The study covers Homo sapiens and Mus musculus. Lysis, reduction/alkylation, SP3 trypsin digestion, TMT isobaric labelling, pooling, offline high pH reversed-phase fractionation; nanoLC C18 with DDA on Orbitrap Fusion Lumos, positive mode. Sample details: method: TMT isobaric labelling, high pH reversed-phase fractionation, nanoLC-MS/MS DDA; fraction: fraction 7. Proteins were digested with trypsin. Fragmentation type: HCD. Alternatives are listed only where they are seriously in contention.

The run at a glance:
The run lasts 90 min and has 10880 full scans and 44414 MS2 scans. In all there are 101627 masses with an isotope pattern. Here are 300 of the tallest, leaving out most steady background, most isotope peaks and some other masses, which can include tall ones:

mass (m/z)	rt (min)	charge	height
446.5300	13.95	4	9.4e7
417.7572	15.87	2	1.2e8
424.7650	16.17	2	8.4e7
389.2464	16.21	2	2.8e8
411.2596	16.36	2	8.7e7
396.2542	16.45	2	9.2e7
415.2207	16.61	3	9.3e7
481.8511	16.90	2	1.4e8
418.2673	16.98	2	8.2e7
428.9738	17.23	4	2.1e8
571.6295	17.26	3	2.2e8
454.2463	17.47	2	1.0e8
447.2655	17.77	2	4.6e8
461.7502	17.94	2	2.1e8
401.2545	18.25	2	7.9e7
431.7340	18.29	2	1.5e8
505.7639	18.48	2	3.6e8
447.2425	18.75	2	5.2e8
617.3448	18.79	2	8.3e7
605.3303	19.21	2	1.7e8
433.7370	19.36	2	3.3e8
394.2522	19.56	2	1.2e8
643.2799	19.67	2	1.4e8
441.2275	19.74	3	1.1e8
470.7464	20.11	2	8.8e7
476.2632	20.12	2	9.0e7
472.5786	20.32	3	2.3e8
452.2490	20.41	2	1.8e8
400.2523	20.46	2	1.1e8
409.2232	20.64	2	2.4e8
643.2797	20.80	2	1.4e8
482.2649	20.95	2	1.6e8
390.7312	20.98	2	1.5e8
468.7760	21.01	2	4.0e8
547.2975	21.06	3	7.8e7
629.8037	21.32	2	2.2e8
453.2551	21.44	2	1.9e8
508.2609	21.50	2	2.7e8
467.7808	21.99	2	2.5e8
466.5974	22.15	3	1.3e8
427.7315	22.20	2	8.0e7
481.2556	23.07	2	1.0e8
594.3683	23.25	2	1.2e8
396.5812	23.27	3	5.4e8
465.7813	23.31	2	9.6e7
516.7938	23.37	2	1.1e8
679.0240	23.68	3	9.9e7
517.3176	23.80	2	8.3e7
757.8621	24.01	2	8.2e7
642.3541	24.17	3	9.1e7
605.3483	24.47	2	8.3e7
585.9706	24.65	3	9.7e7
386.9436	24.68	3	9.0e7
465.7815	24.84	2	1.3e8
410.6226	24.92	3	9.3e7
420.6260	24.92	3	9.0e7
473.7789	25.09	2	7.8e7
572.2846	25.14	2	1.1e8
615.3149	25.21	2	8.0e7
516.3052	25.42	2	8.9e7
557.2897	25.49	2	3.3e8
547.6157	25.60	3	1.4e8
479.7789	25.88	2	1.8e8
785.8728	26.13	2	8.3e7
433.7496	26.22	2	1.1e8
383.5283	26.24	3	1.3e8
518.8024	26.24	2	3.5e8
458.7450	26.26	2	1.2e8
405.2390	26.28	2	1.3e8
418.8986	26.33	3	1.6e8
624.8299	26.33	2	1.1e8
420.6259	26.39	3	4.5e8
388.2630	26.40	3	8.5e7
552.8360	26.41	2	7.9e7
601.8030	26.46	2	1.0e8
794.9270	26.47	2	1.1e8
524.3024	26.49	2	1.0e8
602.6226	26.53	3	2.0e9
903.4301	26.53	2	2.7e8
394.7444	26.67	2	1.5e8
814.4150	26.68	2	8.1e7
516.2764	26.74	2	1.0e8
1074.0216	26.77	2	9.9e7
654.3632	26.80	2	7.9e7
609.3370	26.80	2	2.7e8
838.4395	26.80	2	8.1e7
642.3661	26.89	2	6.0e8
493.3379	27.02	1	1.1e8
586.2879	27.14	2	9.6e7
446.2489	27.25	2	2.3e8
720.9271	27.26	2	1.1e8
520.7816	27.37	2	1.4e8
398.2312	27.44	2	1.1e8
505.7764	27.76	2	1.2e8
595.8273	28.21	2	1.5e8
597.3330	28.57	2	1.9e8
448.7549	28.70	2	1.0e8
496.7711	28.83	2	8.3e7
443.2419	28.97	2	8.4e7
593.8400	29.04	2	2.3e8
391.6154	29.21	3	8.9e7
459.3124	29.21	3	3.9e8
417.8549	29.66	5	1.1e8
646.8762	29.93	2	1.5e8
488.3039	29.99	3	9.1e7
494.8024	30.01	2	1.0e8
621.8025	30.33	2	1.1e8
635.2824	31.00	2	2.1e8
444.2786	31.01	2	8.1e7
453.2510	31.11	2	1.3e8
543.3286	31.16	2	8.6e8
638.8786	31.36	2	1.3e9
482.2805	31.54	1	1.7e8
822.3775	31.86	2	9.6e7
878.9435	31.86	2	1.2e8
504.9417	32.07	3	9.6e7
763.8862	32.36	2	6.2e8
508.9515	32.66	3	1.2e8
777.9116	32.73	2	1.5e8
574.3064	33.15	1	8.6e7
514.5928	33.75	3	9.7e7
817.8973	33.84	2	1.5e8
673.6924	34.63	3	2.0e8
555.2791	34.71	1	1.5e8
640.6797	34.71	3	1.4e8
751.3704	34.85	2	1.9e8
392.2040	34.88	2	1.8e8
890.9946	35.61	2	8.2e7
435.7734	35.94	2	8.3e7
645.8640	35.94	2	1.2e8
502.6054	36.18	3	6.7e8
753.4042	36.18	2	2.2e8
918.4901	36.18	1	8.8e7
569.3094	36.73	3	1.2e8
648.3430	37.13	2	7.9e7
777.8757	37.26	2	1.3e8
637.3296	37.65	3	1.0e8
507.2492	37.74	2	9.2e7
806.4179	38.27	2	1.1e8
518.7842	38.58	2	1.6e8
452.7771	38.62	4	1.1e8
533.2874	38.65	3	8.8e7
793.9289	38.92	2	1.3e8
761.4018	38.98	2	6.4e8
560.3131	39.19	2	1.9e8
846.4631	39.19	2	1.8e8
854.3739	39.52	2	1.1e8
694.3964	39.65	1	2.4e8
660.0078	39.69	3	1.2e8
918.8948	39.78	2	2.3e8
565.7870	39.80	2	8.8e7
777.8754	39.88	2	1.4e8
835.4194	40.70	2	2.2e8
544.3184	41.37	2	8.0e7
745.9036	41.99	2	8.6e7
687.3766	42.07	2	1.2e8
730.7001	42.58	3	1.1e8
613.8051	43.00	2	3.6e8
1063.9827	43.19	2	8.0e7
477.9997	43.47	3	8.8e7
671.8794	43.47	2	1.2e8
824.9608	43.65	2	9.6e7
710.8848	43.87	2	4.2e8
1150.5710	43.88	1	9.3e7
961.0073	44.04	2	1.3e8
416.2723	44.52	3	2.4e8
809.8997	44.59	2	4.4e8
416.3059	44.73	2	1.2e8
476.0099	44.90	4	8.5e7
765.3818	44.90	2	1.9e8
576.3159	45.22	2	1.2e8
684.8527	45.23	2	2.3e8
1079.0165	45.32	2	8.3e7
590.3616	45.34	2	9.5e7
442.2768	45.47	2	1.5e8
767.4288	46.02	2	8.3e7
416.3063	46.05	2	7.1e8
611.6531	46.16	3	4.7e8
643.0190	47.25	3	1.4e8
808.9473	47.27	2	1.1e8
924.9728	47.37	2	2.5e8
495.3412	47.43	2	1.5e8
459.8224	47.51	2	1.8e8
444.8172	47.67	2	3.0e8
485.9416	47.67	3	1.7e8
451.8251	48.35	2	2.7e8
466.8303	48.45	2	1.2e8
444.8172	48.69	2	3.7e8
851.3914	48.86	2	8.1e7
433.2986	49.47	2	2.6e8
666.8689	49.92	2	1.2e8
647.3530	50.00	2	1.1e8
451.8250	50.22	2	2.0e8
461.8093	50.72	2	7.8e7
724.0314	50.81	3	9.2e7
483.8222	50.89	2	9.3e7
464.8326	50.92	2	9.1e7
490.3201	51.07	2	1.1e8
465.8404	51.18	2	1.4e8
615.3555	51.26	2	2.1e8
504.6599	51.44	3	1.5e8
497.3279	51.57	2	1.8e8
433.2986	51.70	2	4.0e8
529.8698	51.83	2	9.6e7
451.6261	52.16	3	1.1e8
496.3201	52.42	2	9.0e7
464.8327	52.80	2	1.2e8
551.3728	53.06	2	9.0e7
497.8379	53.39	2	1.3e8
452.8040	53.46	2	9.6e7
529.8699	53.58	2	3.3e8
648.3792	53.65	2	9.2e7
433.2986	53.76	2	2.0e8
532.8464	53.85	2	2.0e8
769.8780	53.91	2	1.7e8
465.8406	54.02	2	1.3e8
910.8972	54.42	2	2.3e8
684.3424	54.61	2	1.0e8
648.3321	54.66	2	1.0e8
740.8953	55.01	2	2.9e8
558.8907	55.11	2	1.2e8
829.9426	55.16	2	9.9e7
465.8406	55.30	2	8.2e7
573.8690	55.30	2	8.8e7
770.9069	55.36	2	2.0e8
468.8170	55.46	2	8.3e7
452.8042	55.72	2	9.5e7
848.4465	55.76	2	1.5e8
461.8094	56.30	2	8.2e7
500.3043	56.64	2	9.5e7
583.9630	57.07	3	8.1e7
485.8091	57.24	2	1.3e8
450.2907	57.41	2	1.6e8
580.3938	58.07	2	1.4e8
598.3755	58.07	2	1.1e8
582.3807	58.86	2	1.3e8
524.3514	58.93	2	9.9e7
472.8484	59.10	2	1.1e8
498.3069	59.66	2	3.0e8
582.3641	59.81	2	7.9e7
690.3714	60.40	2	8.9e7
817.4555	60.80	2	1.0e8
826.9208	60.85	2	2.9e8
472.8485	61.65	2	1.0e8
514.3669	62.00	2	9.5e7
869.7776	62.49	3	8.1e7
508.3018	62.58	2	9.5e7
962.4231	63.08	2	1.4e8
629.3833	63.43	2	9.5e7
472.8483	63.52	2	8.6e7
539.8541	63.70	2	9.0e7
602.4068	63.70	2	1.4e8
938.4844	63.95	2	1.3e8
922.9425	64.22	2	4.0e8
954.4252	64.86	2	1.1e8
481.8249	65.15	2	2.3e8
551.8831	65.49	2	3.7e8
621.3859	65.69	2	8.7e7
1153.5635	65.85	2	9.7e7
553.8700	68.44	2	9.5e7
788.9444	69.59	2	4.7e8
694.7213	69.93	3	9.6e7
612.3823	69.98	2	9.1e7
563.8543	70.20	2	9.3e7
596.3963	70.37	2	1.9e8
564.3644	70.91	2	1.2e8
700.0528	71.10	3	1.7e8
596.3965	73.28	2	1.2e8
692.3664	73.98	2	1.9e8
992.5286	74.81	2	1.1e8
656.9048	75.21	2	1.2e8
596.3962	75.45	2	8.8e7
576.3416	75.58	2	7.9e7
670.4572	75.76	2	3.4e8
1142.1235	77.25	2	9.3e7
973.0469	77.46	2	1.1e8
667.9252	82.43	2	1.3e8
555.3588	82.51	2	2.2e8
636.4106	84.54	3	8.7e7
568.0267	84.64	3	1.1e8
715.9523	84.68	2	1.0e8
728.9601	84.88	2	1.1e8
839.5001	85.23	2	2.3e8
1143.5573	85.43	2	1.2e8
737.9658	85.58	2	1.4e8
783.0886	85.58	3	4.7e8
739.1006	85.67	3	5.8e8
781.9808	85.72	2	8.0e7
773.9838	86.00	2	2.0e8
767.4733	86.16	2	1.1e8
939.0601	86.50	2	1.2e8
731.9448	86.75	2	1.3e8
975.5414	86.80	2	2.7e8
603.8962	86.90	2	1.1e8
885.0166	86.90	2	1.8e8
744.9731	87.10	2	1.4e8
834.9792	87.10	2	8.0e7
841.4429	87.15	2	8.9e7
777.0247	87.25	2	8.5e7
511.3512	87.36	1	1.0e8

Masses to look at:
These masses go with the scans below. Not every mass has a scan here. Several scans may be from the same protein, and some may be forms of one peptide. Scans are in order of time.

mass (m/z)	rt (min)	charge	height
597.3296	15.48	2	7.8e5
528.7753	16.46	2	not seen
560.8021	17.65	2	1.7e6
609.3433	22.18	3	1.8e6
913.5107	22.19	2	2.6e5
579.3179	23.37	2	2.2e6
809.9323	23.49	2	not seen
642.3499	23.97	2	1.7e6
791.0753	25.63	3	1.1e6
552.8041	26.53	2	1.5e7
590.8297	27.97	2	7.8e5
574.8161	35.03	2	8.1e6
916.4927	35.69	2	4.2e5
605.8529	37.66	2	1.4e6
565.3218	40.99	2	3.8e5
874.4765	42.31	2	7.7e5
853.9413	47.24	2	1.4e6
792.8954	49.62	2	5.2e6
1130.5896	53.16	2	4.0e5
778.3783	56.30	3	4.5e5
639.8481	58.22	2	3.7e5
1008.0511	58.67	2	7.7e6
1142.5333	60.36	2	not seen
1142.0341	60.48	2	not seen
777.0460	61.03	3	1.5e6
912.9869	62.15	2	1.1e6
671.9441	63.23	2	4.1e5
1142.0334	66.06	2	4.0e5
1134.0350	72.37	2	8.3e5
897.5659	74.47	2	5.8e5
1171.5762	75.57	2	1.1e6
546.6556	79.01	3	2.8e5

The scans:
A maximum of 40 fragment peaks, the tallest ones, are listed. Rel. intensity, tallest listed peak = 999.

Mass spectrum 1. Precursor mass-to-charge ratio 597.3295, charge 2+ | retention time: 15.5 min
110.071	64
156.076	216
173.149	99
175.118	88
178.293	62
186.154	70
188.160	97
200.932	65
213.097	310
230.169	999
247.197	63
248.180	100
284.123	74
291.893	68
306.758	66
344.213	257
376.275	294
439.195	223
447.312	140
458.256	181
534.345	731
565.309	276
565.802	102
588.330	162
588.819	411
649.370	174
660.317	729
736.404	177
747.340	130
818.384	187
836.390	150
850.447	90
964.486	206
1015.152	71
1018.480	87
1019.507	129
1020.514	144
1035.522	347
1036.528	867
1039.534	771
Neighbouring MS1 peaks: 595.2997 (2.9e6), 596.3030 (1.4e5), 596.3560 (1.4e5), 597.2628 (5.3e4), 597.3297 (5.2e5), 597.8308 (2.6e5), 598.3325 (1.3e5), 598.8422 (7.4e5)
Peptide call: (tmt)-NNSDSAK(tmt) (confidence 0.99)
From: Adhesion G-protein coupled receptor G1 (Adgrg1, Q8K209) (or a close relative)
Assignments: 230.169 intact tag, 344.213 b1, 376.275 y1, 447.312 y2, 458.256 b2, 534.345 y3, 588.819 p-17^2, 649.370 y4, 660.317 b4, 736.404 y5, 747.340 b5, 818.384 b6, 850.447 y6

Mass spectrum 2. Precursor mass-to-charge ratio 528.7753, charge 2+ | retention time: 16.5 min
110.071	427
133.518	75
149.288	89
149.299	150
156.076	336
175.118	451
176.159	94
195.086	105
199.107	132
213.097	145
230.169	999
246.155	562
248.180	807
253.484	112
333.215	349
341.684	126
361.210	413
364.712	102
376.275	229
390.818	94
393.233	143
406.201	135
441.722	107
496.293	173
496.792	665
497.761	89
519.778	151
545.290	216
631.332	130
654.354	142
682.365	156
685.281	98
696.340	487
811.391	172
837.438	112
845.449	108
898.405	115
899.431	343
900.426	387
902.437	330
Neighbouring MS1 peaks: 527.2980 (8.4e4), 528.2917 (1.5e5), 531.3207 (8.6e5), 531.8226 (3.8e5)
Peptide call: (tmt)-MPSHEAR (confidence 0.90)
From: Isoform 3 of Mitogen-activated protein kinase 14 (Mapk14, P47811-3) (or a close relative)
Assignments: 110.071 H immonium, 175.118 y1, 230.169 intact tag, 246.155 y2, 333.215 a1, 341.684 b4^2, 361.210 b1, 406.201 b5^2, 441.722 b6^2, 519.778 p-18^2, 545.290 b3, 654.354 a4, 682.365 b4, 696.340 y6, 811.391 b5

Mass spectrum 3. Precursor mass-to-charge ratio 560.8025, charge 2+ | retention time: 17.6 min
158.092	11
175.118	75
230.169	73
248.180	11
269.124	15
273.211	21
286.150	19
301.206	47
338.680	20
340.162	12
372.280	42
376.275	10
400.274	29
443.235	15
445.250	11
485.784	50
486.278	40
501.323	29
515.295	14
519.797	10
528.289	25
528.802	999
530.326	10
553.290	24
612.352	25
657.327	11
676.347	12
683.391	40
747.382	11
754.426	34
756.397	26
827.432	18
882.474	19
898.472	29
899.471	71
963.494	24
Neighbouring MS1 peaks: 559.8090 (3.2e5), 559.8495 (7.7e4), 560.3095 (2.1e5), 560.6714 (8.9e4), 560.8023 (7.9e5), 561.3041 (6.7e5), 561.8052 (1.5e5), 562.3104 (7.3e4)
Peptide call: (tmt)-AVEM(ox)AAQR (confidence 0.99)
From: Glycerol-3-phosphate phosphatase (Pgp, Q8CHP8)
Assignments: 158.092 y1-17, 175.118 y1, 230.169 intact tag, 273.211 a1, 286.150 y2-17, 301.206 b1, 372.280 a2, 400.274 b2, 445.250 y4, 501.323 a3, 528.289 y5-64, 528.802 p-64^2, 612.352 b4-64, 657.327 y6-64, 676.347 b4, 683.391 b5-64, 747.382 b5, 754.426 b6-64, 756.397 y7-64

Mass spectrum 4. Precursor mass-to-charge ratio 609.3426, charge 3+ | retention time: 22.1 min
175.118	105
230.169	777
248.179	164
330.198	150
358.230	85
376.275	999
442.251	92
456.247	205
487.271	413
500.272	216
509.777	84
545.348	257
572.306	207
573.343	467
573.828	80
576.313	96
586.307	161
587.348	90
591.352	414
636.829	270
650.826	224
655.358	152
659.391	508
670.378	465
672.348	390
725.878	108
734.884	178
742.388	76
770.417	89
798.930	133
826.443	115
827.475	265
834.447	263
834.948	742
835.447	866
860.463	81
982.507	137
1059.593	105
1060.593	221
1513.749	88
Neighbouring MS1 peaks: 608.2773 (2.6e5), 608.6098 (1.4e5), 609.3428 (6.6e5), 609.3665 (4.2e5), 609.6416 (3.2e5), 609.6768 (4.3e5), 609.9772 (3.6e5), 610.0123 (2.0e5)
Peptide call: (tmt)-GAEPASTRPAPGEK(tmt) (confidence 0.99)
From: Zinc finger and SCAN domain-containing protein 21 (Zscan21, Q07231)
Assignments: 230.169 intact tag, 330.198 y4^2, 358.230 b2, 376.275 y1, 487.271 b3, 500.272 b8^2, 655.358 b5, 659.391 y4, 670.378 y11^2, 725.878 b13^2, 742.388 b6, 770.417 y13^2, 827.475 y6, 982.507 b8-17

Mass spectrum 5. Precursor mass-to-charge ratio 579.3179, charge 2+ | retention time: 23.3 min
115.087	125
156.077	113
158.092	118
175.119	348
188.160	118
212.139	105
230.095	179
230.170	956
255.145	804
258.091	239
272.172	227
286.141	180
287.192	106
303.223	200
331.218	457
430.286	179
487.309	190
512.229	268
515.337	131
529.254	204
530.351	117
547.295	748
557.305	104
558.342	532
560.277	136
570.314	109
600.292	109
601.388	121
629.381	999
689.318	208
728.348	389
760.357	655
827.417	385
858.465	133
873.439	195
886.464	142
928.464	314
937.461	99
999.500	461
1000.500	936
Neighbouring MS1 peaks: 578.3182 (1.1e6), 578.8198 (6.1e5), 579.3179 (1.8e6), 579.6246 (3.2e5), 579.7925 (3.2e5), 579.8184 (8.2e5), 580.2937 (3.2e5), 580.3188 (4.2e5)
Peptide call: (tmt)-TVGAAPC(cam)PR (confidence 0.99)
From: PWWP domain-containing DNA repair factor 3A (Pwwp3a, Q6DID5)
Assignments: 158.092 y1-17, 175.119 y1, 230.095 internal PC(cam)-28, 230.170 intact tag, 255.145 y2-17, 258.091 internal PC(cam), 272.172 y2, 303.223 a1, 331.218 b1, 430.286 b2, 487.309 b3, 512.229 y4-17, 529.254 y4, 530.351 a4, 558.342 b4, 570.314 p-18^2, 600.292 y5, 601.388 a5, 629.381 b5, 728.348 y7, 827.417 y8, 858.465 a7, 886.464 b7

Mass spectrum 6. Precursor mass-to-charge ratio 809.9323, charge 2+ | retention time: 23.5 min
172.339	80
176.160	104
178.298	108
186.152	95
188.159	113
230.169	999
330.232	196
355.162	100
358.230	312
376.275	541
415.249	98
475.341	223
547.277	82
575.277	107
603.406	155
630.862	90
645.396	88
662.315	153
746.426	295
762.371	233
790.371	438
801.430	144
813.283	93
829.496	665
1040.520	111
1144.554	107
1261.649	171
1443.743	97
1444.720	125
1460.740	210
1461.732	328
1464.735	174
Peptide call: (tmt)-QGC(cam)SQPEQVK(tmt) (confidence 0.99)
From: Sodium-dependent lysophosphatidylcholine symporter 1 (Mfsd2a, Q9DA75)
Assignments: 230.169 intact tag, 330.232 a1, 355.162 internal QPE, 358.230 b1, 376.275 y1, 415.249 b2, 475.341 y2, 547.277 a3, 575.277 b3, 603.406 y3, 662.315 b4, 762.371 a5, 790.371 b5, 801.430 p-17^2, 829.496 y5, 1261.649 y9

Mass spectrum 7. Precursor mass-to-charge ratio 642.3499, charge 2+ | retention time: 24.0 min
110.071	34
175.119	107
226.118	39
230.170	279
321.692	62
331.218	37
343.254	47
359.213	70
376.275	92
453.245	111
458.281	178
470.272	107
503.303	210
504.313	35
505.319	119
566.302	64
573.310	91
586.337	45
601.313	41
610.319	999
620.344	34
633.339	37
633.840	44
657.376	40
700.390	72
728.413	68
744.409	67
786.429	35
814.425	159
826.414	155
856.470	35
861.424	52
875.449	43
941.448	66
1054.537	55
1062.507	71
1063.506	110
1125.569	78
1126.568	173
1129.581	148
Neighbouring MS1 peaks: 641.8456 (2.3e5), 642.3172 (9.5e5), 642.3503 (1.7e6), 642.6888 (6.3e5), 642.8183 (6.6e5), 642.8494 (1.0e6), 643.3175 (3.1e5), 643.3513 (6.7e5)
Peptide call: (tmt)-LDGGQNPPTR (confidence 0.99)
From: PWWP domain-containing DNA repair factor 3A (Pwwp3a, Q6DID5)
Assignments: 175.119 y1, 230.170 intact tag, 343.254 b1, 453.245 y4-17, 458.281 b2, 470.272 y4, 566.302 y5-18, 633.339 p-18^2, 633.840 p-17^2, 786.429 a6, 814.425 b6, 826.414 y8, 941.448 y9

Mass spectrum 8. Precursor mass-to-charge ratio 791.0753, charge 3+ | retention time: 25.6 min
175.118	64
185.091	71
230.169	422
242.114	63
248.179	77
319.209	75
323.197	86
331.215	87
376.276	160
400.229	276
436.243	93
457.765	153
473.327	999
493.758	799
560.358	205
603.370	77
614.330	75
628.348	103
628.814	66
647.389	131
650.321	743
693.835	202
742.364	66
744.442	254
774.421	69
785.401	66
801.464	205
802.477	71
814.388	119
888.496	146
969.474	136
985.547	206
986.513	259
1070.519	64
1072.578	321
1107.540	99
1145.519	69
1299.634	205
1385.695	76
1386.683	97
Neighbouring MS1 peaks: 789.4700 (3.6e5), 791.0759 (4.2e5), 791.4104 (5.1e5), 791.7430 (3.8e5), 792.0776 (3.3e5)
Peptide call: (tmt)-TASRPEDTPDSPSGPSSPK(tmt) (confidence 0.99)
From: F-actin-uncapping protein LRRC16A (Carmil1, Q6EDY6)
Assignments: 185.091 internal SP, 230.169 intact tag, 242.114 internal PSG, 323.197 b4^2, 331.215 b1, 376.276 y1, 436.243 b6^2, 473.327 y2, 493.758 b7^2, 560.358 y3, 647.389 y4, 650.321 b10^2, 693.835 b11^2, 742.364 b12^2, 744.442 y5, 785.401 p-17^3, 801.464 y6, 814.388 b14^2, 888.496 y7, 969.474 b7-17, 985.547 y8, 986.513 b7, 1070.519 b8-17, 1072.578 y9, 1299.634 b10, 1385.695 y12

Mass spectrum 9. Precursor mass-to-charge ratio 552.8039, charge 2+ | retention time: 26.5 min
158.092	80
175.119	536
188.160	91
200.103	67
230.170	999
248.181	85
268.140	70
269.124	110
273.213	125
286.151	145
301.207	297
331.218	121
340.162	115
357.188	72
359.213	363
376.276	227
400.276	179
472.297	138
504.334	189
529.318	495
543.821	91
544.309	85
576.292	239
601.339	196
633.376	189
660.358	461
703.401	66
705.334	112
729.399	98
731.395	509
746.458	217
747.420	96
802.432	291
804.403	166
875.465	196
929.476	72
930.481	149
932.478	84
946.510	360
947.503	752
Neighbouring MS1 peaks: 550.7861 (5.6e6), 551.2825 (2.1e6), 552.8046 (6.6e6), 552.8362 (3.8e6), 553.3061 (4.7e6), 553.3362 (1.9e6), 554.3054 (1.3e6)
Compared with scan 3, the neutral mass is about 16.00 Da lighter. Recurring here: that scan's b1, b2 and y1. Shifted by that mass: scan 3's b4 to 660.358, b5 to 731.395.
Peptide call: (tmt)-AVEMAAQR (confidence 0.99)
From: Glycerol-3-phosphate phosphatase (Pgp, Q8CHP8)
Assignments: 158.092 y1-17, 175.119 y1, 200.103 internal AQ, 230.170 intact tag, 273.213 a1, 286.151 y2-17, 301.207 b1, 357.188 y3-17, 400.276 b2, 529.318 b3, 576.292 y5, 660.358 b4, 703.401 a5, 705.334 y6, 731.395 b5, 802.432 b6, 804.403 y7

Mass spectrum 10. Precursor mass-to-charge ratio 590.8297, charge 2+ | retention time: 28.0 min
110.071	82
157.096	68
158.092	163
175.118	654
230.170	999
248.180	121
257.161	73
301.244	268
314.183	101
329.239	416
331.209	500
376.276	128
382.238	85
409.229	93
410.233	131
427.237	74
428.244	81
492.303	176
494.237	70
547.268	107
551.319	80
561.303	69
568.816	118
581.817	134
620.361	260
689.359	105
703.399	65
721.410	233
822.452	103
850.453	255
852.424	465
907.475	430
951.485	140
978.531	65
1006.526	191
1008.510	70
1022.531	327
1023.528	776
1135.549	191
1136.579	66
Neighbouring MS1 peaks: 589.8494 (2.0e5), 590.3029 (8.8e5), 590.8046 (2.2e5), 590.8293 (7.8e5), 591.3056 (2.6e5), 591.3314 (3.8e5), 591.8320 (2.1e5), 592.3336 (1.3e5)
Peptide call: (tmt)-VYQTEGVR (confidence 0.99)
From: Solute carrier family 25 member 33 (Slc25a33, Q3TZX3)
Assignments: 157.096 internal GV, 158.092 y1-17, 175.118 y1, 230.170 intact tag, 257.161 y2-17, 301.244 a1, 314.183 y3-17, 329.239 b1, 331.209 y3, 492.303 b2, 561.303 y5, 620.361 b3, 689.359 y6, 703.399 b4-18, 721.410 b4, 822.452 a5, 850.453 b5, 852.424 y7, 907.475 b6

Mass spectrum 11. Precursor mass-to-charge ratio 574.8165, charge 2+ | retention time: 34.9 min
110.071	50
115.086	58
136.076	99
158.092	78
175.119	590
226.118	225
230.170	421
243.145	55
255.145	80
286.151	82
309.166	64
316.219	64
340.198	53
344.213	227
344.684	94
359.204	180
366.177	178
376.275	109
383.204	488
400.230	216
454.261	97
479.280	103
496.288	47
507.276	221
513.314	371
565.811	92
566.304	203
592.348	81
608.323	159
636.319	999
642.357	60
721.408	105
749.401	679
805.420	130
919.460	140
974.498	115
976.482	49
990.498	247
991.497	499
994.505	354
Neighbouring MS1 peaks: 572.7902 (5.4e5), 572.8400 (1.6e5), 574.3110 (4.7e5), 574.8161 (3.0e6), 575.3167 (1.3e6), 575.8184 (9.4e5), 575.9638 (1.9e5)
Peptide call: (tmt)-NYELPQR (confidence 0.99)
From: Protein odr-4 homolog (Odr4, Q4PJX1)
Assignments: 136.076 Y immonium, 158.092 y1-17, 175.119 y1, 226.118 internal PQ, 230.170 intact tag, 286.151 y2-17, 316.219 a1, 344.213 b1, 383.204 y3-17, 400.230 y3, 479.280 a2, 496.288 y4-17, 507.276 b2, 513.314 y4, 565.811 p-18^2, 566.304 p-17^2, 608.323 a3, 636.319 b3, 642.357 y5, 721.408 a4, 749.401 b4, 805.420 y6

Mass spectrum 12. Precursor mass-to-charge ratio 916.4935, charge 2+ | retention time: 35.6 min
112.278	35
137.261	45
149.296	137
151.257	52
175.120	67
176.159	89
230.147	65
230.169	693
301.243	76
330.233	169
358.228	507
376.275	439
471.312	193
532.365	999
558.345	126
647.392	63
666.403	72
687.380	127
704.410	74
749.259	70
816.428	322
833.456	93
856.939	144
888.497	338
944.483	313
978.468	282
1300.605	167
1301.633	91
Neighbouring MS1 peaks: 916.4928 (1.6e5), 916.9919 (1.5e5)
Peptide call: (tmt)-QLSEEQPSGN(deam)GVK(tmt) (confidence 0.99)
From: mRNA (2'-O-methyladenosine-N(6)-)-methyltransferase (Pcif1, P59114)
Assignments: 230.169 intact tag, 330.233 a1, 358.228 b1, 376.275 y1, 471.312 b2, 532.365 y3, 558.345 b3, 647.392 y4, 687.380 b4, 704.410 y5, 816.428 b5, 888.497 y7, 944.483 b6, 1300.605 b10

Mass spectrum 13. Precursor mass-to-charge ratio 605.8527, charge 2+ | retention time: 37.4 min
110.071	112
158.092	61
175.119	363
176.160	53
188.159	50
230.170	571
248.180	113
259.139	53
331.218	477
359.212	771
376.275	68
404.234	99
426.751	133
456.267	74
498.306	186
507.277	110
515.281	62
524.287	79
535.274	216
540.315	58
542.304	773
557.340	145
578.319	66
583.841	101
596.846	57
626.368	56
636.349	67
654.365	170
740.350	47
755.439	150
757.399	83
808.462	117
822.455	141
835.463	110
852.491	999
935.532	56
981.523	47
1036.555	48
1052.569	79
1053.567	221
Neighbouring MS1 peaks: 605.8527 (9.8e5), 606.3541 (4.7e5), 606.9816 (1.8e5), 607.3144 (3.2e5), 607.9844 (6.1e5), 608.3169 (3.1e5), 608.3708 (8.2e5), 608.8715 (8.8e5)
Peptide call: (tmt)-EPPTPALTR (confidence 0.99)
From: mRNA (2'-O-methyladenosine-N(6)-)-methyltransferase (Pcif1, P59114)
Assignments: 158.092 y1-17, 175.119 y1, 230.170 intact tag, 259.139 y2-17, 331.218 a1, 359.212 b1, 426.751 y8^2, 456.267 b2, 540.315 y5-17, 557.340 y5, 596.846 p-18^2, 626.368 a4, 636.349 b4-18, 654.365 b4, 755.439 y7, 822.455 b6, 835.463 y8-17, 852.491 y8, 935.532 b7

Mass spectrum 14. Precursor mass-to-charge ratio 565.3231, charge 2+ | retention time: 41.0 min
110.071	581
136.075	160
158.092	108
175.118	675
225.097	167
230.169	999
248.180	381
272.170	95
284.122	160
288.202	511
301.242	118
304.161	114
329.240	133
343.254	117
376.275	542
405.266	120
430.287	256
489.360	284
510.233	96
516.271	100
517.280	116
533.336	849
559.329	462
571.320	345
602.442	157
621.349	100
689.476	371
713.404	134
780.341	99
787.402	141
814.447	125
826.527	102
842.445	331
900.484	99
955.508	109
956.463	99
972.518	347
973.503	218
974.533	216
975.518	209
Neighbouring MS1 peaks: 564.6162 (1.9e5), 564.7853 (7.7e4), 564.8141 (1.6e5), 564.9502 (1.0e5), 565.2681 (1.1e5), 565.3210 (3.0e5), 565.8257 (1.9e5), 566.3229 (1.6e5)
Peptide call: (tmt)-LSEPGELR (confidence 0.85)
From: E3 ubiquitin-protein ligase RNF168 (Rnf168, Q80XJ2)
Assignments: 158.092 y1-17, 175.118 y1, 230.169 intact tag, 284.122 internal EPG, 288.202 y2, 343.254 b1, 430.287 b2, 559.329 b3, 571.320 y5, 713.404 b5, 787.402 y7, 814.447 a6, 842.445 b6

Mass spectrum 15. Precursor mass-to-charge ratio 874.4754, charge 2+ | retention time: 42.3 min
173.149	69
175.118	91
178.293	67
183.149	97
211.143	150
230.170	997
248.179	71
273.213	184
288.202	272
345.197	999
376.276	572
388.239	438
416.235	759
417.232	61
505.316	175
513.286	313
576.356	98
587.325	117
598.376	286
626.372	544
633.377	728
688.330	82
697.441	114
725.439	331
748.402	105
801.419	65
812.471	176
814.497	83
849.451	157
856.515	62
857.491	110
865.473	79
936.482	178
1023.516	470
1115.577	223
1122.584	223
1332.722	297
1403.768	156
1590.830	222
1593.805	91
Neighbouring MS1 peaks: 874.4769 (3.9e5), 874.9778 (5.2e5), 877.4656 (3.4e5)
Peptide call: (tmt)-DAPIVSSTDGAEK(tmt) (confidence 0.99)
From: Solute carrier family 25 member 33 (Slc25a33, Q3TZX3)
Assignments: 183.149 internal PI-28, 211.143 internal PI, 230.170 intact tag, 345.197 b1, 376.276 y1, 388.239 a2, 416.235 b2, 505.316 y2, 513.286 b3, 576.356 y3, 598.376 a4, 626.372 b4, 633.377 y4, 697.441 a5, 725.439 b5, 748.402 y5, 812.471 b6, 849.451 y6, 865.473 p-18^2, 936.482 y7, 1023.516 y8, 1115.577 b9, 1122.584 y9, 1332.722 y11, 1403.768 y12

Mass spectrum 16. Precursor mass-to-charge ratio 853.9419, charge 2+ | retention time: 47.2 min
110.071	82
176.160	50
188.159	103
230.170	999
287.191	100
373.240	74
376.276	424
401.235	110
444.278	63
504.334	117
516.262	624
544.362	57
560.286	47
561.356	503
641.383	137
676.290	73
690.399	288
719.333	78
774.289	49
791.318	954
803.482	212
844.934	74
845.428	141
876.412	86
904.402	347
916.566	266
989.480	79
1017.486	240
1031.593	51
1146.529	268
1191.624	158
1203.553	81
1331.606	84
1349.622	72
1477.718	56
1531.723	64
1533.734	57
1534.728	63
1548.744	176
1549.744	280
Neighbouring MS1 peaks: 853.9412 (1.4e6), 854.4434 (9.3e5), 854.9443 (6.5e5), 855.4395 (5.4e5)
Peptide call: (tmt)-GNDC(cam)DLLEGQK(tmt) (confidence 0.99)
From: Protein odr-4 homolog (Odr4, Q4PJX1)
Assignments: 230.170 intact tag, 287.191 b1, 373.240 a2, 376.276 y1, 401.235 b2, 504.334 y2, 516.262 b3, 561.356 y3, 676.290 b4, 690.399 y4, 774.289 b5-17, 791.318 b5, 803.482 y5, 844.934 p-18^2, 845.428 p-17^2, 876.412 a6, 904.402 b6, 916.566 y6, 1017.486 b7, 1031.593 y7, 1146.529 b8, 1191.624 y8, 1203.553 b9, 1331.606 b10

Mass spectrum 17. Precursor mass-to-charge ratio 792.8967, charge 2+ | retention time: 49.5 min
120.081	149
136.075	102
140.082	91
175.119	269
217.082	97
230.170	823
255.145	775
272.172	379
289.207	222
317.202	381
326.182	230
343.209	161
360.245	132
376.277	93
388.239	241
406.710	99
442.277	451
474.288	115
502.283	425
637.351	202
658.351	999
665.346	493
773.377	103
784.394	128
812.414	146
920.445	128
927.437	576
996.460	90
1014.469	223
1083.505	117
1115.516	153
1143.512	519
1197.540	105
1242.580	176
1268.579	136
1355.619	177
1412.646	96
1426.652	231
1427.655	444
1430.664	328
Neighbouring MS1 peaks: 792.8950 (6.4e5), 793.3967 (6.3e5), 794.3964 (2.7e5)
Peptide call: (tmt)-SANYFDSEVAPR (confidence 0.99)
From: Bifunctional heparan sulfate N-deacetylase/N-sulfotransferase 1 (Ndst1, Q3UHN9)
Assignments: 120.081 F immonium, 136.075 Y immonium, 175.119 y1, 217.082 internal SE, 230.170 intact tag, 255.145 y2-17, 272.172 y2, 289.207 a1, 317.202 b1, 326.182 y3-17, 343.209 y3, 360.245 a2, 388.239 b2, 442.277 y4, 474.288 a3, 502.283 b3, 637.351 a4, 658.351 y6, 665.346 b4, 773.377 y7, 812.414 b5, 920.445 y8, 927.437 b6, 996.460 b7-18, 1014.469 b7, 1083.505 y9, 1115.516 a8, 1143.512 b8, 1197.540 y10, 1242.580 b9, 1268.579 y11

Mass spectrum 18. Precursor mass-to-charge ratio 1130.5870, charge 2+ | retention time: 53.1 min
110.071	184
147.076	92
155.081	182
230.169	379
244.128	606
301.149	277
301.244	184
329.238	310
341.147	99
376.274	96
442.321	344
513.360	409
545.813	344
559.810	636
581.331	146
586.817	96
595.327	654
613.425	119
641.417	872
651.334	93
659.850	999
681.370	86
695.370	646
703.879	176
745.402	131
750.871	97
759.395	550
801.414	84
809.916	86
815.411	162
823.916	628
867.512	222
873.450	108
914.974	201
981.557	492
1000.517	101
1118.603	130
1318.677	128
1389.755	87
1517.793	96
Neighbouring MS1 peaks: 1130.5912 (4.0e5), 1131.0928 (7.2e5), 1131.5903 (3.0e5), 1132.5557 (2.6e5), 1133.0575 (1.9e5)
Peptide call: (tmt)-VIAQPENHAEAQEVTIGPQ (confidence 0.99)
From: Nectin-2 (Nectin2, P32507)
Assignments: 110.071 H immonium, 147.076 y1, 155.081 internal GP, 230.169 intact tag, 244.128 y2, 301.149 y3, 301.244 a1, 329.238 b1, 341.147 internal PEN, 442.321 b2, 513.360 b3, 586.817 b9-17^2, 595.327 b9^2, 613.425 a4, 641.417 b4, 651.334 b10-17^2, 659.850 b10^2, 695.370 b11^2, 759.395 b12^2, 815.411 b13-17^2, 823.916 b13^2, 867.512 b6, 873.450 b14^2, 914.974 b15-18^2, 981.557 b7, 1000.517 b17-17^2, 1118.603 b8, 1318.677 b10, 1517.793 b12

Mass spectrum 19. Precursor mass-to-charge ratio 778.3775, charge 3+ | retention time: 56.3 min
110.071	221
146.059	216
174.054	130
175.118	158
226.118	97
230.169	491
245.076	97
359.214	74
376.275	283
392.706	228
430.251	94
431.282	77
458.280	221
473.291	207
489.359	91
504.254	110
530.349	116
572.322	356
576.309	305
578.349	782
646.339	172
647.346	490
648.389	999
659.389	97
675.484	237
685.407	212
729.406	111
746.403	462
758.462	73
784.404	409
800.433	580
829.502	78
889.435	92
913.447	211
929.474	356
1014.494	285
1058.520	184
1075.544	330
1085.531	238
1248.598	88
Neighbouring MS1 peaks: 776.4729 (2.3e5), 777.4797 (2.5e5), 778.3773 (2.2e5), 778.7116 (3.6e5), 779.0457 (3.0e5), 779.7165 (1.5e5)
Peptide call: (tmt)-LDNLDEEW(kyn)ATEHASQVSR (confidence 0.90)
From: Protein odr-4 homolog (Odr4, Q4PJX1)
Assignments: 110.071 H immonium, 175.118 y1, 230.169 intact tag, 245.076 internal DE, 392.706 y7^2, 458.280 b2, 572.322 b3, 576.309 y5, 647.346 y6, 685.407 b4, 784.404 y7, 800.433 b5, 913.447 y8, 929.474 b6, 1014.494 y9, 1058.520 b7, 1085.531 y10, 1248.598 b8

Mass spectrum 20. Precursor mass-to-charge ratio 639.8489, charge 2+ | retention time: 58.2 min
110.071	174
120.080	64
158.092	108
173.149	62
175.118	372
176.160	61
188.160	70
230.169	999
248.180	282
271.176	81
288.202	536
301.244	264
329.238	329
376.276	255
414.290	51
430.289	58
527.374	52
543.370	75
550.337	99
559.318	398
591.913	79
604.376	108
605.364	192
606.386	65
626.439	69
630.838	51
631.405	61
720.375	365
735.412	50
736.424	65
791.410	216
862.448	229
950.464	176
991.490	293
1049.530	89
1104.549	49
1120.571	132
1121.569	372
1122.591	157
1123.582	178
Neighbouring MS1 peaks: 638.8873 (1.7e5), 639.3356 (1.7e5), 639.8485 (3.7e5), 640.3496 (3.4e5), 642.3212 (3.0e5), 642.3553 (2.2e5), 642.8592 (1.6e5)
Peptide call: (tmt)-VFEDAAEIR (confidence 0.99)
From: Nucleolin (NCL, P19338, Homo sapiens)
Assignments: 120.080 F immonium, 158.092 y1-17, 175.118 y1, 230.169 intact tag, 271.176 y2-17, 288.202 y2, 301.244 a1, 329.238 b1, 559.318 y5, 630.838 p-18^2, 720.375 b4, 791.410 b5, 862.448 b6, 991.490 b7

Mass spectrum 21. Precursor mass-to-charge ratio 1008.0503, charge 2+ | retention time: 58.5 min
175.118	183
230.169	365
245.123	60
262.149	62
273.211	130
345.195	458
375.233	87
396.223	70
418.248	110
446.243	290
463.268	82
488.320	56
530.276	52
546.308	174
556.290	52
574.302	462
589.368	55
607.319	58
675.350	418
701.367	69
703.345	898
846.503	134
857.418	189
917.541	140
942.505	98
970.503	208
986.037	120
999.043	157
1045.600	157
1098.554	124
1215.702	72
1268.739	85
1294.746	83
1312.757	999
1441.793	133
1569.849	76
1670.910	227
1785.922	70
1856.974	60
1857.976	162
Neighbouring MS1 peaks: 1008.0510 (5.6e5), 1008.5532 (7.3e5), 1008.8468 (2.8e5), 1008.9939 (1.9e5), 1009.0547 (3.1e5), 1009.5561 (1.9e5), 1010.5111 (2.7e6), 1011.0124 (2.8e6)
Peptide call: (tmt)-DTQEPGIQAGTVTIISR (confidence 0.99)
From: Nectin-2 (Nectin2, P32507)
Assignments: 175.118 y1, 230.169 intact tag, 245.123 y2-17, 262.149 y2, 345.195 b1, 375.233 y3, 396.223 internal PGIQ, 418.248 a2, 446.243 b2, 488.320 y4, 546.308 a3, 556.290 b3-18, 574.302 b3, 589.368 y5, 675.350 a4, 703.345 b4, 846.503 y8, 857.418 b6, 917.541 y9, 942.505 a7, 970.503 b7, 999.043 p-18^2, 1045.600 y10, 1098.554 b8, 1215.702 y12, 1294.746 y13-18, 1312.757 y13, 1441.793 y14, 1569.849 y15, 1670.910 y16

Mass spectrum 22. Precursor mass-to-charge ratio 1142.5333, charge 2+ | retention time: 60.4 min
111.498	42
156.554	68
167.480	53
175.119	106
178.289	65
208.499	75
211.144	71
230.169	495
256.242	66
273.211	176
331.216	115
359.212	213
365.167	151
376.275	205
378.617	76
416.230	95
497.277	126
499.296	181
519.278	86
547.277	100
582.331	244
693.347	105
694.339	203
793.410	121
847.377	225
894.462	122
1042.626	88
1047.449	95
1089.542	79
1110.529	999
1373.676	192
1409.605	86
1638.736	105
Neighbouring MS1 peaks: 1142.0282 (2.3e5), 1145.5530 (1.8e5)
Peptide call: (tmt)-EGMGQDEAQFSVEM(ox)PLGGR picked at isotope +1 (confidence 0.90)
From: Splicing factor Cactin (Cactin, Q9CS00)
Assignments: 175.119 y1, 230.169 intact tag, 331.216 a1, 359.212 b1, 416.230 b2, 499.296 y5, 519.278 a3, 547.277 b3, 582.331 y6-64, 847.377 b6, 1047.449 b8, 1409.605 b11

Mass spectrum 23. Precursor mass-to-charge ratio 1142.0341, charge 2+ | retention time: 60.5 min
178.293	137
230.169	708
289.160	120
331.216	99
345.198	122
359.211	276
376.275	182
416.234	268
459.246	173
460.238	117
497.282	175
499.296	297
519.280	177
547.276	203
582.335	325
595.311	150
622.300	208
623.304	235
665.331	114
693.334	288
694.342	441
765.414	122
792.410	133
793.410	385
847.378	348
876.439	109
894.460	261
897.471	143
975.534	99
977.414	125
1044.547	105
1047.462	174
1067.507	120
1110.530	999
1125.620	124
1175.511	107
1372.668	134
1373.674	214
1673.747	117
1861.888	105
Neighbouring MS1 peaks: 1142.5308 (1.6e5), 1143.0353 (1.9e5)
Peptide call: (tmt)-EGMGQDEAQFSVEM(ox)PLGGR (confidence 0.90)
From: Splicing factor Cactin (Cactin, Q9CS00)
Assignments: 230.169 intact tag, 289.160 y3, 331.216 a1, 359.211 b1, 416.234 b2, 499.296 y5, 519.280 a3, 547.276 b3, 582.335 y6-64, 847.378 b6, 897.471 y9-64, 1044.547 y10-64, 1047.462 b8, 1175.511 b9

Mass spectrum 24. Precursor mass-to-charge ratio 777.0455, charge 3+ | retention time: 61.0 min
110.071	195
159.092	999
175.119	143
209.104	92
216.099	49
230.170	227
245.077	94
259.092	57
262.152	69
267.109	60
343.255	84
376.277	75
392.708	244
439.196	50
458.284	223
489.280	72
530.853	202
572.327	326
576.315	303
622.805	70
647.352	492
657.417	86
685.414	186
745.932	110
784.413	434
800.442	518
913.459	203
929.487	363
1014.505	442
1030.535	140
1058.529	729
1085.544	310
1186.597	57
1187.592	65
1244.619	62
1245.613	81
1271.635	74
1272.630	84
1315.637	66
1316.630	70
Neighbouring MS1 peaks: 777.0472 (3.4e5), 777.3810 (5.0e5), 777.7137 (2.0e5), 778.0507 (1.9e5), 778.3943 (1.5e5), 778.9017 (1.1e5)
Against scan 19, this peptide measures about 4.00 Da lighter. Shared peaks include that scan's y1, y5, y6, y7, y7^2, y8, y9 and y10. Moved by the same mass: scan 19's b8 to 1244.619.
Peptide call: (tmt)-LDNLDEEWATEHASQVSR (confidence 0.99)
From: Protein odr-4 homolog (Odr4, Q4PJX1)
Assignments: 110.071 H immonium, 159.092 W immonium, 175.119 y1, 209.104 internal HA, 216.099 internal SQ, 230.170 intact tag, 245.077 internal DE, 262.152 y2, 267.109 internal EH, 343.255 b1, 392.708 y7^2, 439.196 internal ATEH, 458.284 b2, 489.280 y4, 572.327 b3, 576.315 y5, 647.352 y6, 657.417 a4, 685.414 b4, 784.413 y7, 800.442 b5, 913.459 y8, 929.487 b6, 1014.505 y9, 1030.535 a7, 1058.529 b7, 1085.544 y10, 1244.619 b8, 1245.613 b8 iso1, 1271.635 y11, 1272.630 y11 iso1, 1315.637 b9, 1316.630 b9 iso1

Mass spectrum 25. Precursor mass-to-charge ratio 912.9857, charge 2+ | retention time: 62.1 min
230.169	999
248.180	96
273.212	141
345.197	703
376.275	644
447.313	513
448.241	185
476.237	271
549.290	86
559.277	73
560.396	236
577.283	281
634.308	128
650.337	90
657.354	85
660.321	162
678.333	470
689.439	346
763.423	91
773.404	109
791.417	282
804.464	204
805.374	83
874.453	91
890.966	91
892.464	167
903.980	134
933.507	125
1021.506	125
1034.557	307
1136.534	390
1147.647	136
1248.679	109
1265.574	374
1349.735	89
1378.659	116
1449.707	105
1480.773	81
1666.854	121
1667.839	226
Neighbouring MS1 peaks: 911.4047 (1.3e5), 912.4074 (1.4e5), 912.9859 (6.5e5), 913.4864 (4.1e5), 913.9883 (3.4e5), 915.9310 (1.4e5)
Peptide call: (tmt)-DMTTITEDEIAK(tmt) (confidence 0.99)
From: Splicing factor Cactin (Cactin, Q9CS00)
Assignments: 230.169 intact tag, 345.197 b1, 376.275 y1, 447.313 y2, 448.241 a2, 476.237 b2, 549.290 a3, 559.277 b3-18, 560.396 y3, 577.283 b3, 650.337 a4, 660.321 b4-18, 678.333 b4, 689.439 y4, 763.423 a5, 773.404 b5-18, 791.417 b5, 804.464 y5, 874.453 b6-18, 892.464 b6, 903.980 p-18^2, 933.507 y6, 1021.506 b7, 1034.557 y7, 1136.534 b8, 1147.647 y8, 1248.679 y9, 1265.574 b9, 1349.735 y10, 1378.659 b10, 1449.707 b11, 1480.773 y11

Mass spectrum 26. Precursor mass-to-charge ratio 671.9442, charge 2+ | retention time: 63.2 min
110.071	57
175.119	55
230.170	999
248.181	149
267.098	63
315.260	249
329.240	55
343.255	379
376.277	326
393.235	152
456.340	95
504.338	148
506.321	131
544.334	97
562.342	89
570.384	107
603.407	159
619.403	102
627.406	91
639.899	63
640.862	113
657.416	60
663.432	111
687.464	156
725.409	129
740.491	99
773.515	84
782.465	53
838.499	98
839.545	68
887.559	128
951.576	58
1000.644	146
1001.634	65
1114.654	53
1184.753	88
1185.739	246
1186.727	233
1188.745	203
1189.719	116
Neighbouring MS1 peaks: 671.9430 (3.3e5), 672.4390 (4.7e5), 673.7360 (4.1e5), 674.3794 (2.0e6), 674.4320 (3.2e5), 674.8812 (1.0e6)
Peptide call: (tmt)-IINGIVQK(tmt) (confidence 0.99)
From: Pre-mRNA cleavage complex 2 protein Pcf11 (Pcf11, G3X9Z4)
Assignments: 230.170 intact tag, 315.260 a1, 343.255 b1, 376.277 y1, 456.340 b2, 504.338 y2, 570.384 b3, 603.407 y3, 627.406 b4, 663.432 p-17^2, 740.491 b5, 773.515 y5, 887.559 y6, 1000.644 y7

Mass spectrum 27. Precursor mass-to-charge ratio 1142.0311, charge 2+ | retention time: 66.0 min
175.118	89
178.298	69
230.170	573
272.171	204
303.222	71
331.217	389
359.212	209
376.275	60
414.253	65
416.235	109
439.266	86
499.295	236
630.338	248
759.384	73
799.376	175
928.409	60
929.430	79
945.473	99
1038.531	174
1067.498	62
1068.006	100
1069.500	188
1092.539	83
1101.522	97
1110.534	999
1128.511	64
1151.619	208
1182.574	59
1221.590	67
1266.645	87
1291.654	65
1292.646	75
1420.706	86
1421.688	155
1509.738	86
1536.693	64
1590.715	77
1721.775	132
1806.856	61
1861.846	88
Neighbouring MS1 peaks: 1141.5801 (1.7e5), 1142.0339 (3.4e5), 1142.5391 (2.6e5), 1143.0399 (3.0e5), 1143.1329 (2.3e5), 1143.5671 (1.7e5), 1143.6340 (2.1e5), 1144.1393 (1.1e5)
The same precursor as scan 23, but 6 min later. A modification may sit on another residue here, which would move the fragments between the two sites. Recurring here: that scan's b1, b2 and y5.
Peptide call: (tmt)-EGM(ox)GQDEAQFSVEMPLGGR (confidence 0.99)
From: Splicing factor Cactin (Cactin, Q9CS00)
Assignments: 175.118 y1, 230.170 intact tag, 331.217 a1, 359.212 b1, 416.235 b2, 499.295 y5, 630.338 y6, 759.384 y7, 799.376 b6-64, 945.473 y9, 1092.539 y10, 1291.654 y12, 1292.646 y12 iso1, 1420.706 y13

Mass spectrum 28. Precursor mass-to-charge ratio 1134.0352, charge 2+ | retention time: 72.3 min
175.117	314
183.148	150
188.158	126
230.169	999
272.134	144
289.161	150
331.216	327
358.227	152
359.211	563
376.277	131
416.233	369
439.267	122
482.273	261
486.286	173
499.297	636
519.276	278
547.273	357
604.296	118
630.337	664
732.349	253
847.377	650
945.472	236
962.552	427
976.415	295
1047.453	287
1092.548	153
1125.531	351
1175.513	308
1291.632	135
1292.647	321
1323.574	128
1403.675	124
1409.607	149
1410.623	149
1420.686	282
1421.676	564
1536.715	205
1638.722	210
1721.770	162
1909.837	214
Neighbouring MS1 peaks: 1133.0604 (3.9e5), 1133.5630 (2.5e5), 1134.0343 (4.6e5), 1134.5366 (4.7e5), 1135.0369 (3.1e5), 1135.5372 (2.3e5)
Against scan 27, the neutral mass is about 15.99 Da lighter. Shared peaks include that scan's b2, y1, y5, y6, y9, y10, y12 and y13.
Peptide call: (tmt)-EGMGQDEAQFSVEMPLGGR (confidence 0.99)
From: Splicing factor Cactin (Cactin, Q9CS00)
Assignments: 175.117 y1, 230.169 intact tag, 272.134 y3-17, 289.161 y3, 331.216 a1, 359.211 b1, 416.233 b2, 482.273 y5-17, 499.297 y5, 519.276 a3, 547.273 b3, 604.296 b4, 630.337 y6, 732.349 b5, 847.377 b6, 945.472 y9, 976.415 b7, 1047.453 b8, 1092.548 y10, 1125.531 p-17^2, 1175.513 b9, 1291.632 y12, 1403.675 y13-17, 1409.607 b11, 1420.686 y13

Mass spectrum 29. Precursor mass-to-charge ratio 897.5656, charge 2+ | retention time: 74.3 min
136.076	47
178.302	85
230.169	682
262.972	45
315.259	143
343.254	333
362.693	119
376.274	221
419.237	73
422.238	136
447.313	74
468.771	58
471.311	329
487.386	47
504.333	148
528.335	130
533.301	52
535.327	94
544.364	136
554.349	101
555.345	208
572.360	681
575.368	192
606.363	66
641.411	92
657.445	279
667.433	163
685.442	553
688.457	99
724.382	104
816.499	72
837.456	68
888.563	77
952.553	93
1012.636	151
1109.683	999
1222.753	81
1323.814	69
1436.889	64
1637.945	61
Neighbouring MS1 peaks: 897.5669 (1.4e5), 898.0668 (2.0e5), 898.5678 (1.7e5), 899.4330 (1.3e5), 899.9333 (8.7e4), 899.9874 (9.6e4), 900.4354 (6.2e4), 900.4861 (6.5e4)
Peptide call: (tmt)-LQTLPPVQLAQK(tmt) (confidence 0.99)
From: Bifunctional heparan sulfate N-deacetylase/N-sulfotransferase 1 (Ndst1, Q3UHN9)
Assignments: 230.169 intact tag, 315.259 a1, 343.254 b1, 376.274 y1, 422.238 internal PPVQ, 471.311 b2, 504.333 y2, 544.364 a3, 554.349 b3-18, 555.345 y8^2, 572.360 b3, 575.368 y3, 657.445 a4, 667.433 b4-18, 685.442 b4, 688.457 y4, 888.563 p-18^2, 1012.636 y7, 1109.683 y8, 1222.753 y9, 1323.814 y10

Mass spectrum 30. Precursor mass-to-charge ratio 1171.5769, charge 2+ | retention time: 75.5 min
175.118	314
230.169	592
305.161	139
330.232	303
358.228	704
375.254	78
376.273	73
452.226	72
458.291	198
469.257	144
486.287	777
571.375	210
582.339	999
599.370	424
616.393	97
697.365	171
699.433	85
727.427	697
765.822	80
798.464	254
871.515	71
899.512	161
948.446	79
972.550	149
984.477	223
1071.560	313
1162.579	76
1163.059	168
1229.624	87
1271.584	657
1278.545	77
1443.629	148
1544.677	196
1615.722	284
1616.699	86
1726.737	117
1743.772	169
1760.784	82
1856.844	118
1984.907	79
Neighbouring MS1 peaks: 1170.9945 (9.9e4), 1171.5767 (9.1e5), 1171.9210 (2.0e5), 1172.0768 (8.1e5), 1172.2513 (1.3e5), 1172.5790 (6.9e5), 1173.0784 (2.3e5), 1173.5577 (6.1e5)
Peptide call: (tmt)-QQLQATGDASESAEDIFFR (confidence 0.99)
From: Splicing factor Cactin (Cactin, Q9CS00)
Assignments: 175.118 y1, 230.169 intact tag, 305.161 y2-17, 330.232 a1, 358.228 b1, 452.226 y3-17, 458.291 a2, 469.257 y3, 486.287 b2, 571.375 a3, 582.339 y4, 599.370 b3, 697.365 y5, 699.433 a4, 727.427 b4, 798.464 b5, 871.515 a6, 899.512 b6, 984.477 y8, 1071.560 b8, 1162.579 p-18^2, 1163.059 p-17^2, 1229.624 b10, 1271.584 y11, 1443.629 y13, 1544.677 y14, 1615.722 y15, 1726.737 y16-17, 1743.772 y16, 1856.844 y17, 1984.907 y18

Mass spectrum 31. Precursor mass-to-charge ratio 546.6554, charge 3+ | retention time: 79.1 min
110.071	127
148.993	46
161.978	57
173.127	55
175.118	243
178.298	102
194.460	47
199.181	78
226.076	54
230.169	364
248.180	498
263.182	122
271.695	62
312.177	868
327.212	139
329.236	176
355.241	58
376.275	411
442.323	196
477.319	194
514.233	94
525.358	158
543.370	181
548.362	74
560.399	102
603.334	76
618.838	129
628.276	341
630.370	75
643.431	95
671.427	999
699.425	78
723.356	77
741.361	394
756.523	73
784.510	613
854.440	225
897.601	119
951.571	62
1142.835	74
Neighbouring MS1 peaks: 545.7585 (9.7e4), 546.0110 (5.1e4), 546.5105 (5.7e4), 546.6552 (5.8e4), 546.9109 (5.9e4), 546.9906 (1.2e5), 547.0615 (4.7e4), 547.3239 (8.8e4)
Peptide call: (tmt)-VLTQLLLNSDHR (confidence 0.99)
From: Protein odr-4 homolog (Odr4, Q4PJX1)
Assignments: 110.071 H immonium, 175.118 y1, 230.169 intact tag, 312.177 y2, 329.236 b1, 442.323 b2, 514.233 y4, 525.358 b3-18, 543.370 b3, 628.276 y5, 643.431 a4, 671.427 b4, 723.356 y6-18, 741.361 y6, 784.510 b5, 854.440 y7, 897.601 b6

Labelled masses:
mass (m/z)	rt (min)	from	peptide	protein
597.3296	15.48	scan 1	(tmt)-NNSDSAK(tmt)	Adgrg1 (or a close relative)
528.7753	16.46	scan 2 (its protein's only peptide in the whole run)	(tmt)-MPSHEAR	Mapk14 (or a close relative) (rests on one peptide)
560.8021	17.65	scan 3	(tmt)-AVEM(ox)AAQR	Pgp
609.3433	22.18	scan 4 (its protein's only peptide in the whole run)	(tmt)-GAEPASTRPAPGEK(tmt)	Zscan21 (rests on one peptide)
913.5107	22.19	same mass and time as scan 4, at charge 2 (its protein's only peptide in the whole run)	(tmt)-GAEPASTRPAPGEK(tmt)	Zscan21 (rests on one peptide)
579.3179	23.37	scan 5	(tmt)-TVGAAPC(cam)PR	Pwwp3a
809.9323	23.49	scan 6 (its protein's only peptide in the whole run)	(tmt)-QGC(cam)SQPEQVK(tmt)	Mfsd2a (rests on one peptide)
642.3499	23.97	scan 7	(tmt)-LDGGQNPPTR	Pwwp3a
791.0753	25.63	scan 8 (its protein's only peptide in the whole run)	(tmt)-TASRPEDTPDSPSGPSSPK(tmt)	Carmil1 (rests on one peptide)
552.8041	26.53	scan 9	(tmt)-AVEMAAQR	Pgp
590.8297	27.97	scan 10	(tmt)-VYQTEGVR	Slc25a33
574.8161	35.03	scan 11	(tmt)-NYELPQR	Odr4
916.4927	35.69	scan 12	(tmt)-QLSEEQPSGN(deam)GVK(tmt)	Pcif1
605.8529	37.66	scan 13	(tmt)-EPPTPALTR	Pcif1
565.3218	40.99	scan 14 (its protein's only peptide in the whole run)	(tmt)-LSEPGELR	Rnf168 (rests on one peptide)
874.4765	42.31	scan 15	(tmt)-DAPIVSSTDGAEK(tmt)	Slc25a33
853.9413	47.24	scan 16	(tmt)-GNDC(cam)DLLEGQK(tmt)	Odr4
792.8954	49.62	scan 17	(tmt)-SANYFDSEVAPR	Ndst1
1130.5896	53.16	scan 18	(tmt)-VIAQPENHAEAQEVTIGPQ	Nectin2
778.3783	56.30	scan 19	(tmt)-LDNLDEEW(kyn)ATEHASQVSR	Odr4
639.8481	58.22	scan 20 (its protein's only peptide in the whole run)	(tmt)-VFEDAAEIR	NCL (rests on one peptide)
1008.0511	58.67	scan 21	(tmt)-DTQEPGIQAGTVTIISR	Nectin2
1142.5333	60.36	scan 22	(tmt)-EGMGQDEAQFSVEM(ox)PLGGR picked at isotope +1	Cactin
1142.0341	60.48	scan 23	(tmt)-EGMGQDEAQFSVEM(ox)PLGGR	Cactin
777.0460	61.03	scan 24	(tmt)-LDNLDEEWATEHASQVSR	Odr4
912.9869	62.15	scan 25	(tmt)-DMTTITEDEIAK(tmt)	Cactin
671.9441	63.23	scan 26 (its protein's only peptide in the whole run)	(tmt)-IINGIVQK(tmt)	Pcf11 (rests on one peptide)
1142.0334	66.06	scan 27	(tmt)-EGM(ox)GQDEAQFSVEMPLGGR	Cactin
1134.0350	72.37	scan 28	(tmt)-EGMGQDEAQFSVEMPLGGR	Cactin
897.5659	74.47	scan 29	(tmt)-LQTLPPVQLAQK(tmt)	Ndst1
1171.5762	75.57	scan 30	(tmt)-QQLQATGDASESAEDIFFR	Cactin
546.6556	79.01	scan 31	(tmt)-VLTQLLLNSDHR	Odr4

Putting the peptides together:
- Scans 5 and 7: 2 peptides of PWWP domain-containing DNA repair factor 3A (Pwwp3a, Q6DID5). These scans cover residues 298-307 and 313-321 of its 682 residues.
- Scans 10 and 15: 2 peptides of Solute carrier family 25 member 33 (Slc25a33, Q3TZX3). These scans cover residues 177-184 and 216-228 of its 320 residues.
- Scans 11, 16, 19, 24 and 31: 4 peptides of Protein odr-4 homolog (Odr4, Q4PJX1). These scans cover residues 64-81, 228-238, 255-266 and 333-339 of its 447 residues.
- Scans 12 and 13: 2 peptides of mRNA (2'-O-methyladenosine-N(6)-)-methyltransferase (Pcif1, P59114). These scans cover residues 114-126 and 589-597 of its 706 residues.
- Scans 17 and 29: 2 peptides of Bifunctional heparan sulfate N-deacetylase/N-sulfotransferase 1 (Ndst1, Q3UHN9). These scans cover residues 558-569 and 677-688 of its 882 residues.
- Scans 18 and 21: 2 peptides of Nectin-2 (Nectin2, P32507). These scans cover residues 149-167 and 197-213 of its 530 residues.
- Scans 22, 23, 25, 27, 28 and 30: 3 peptides of Splicing factor Cactin (Cactin, Q9CS00). These scans cover residues 387-398, 604-622 and 626-644 of its 772 residues.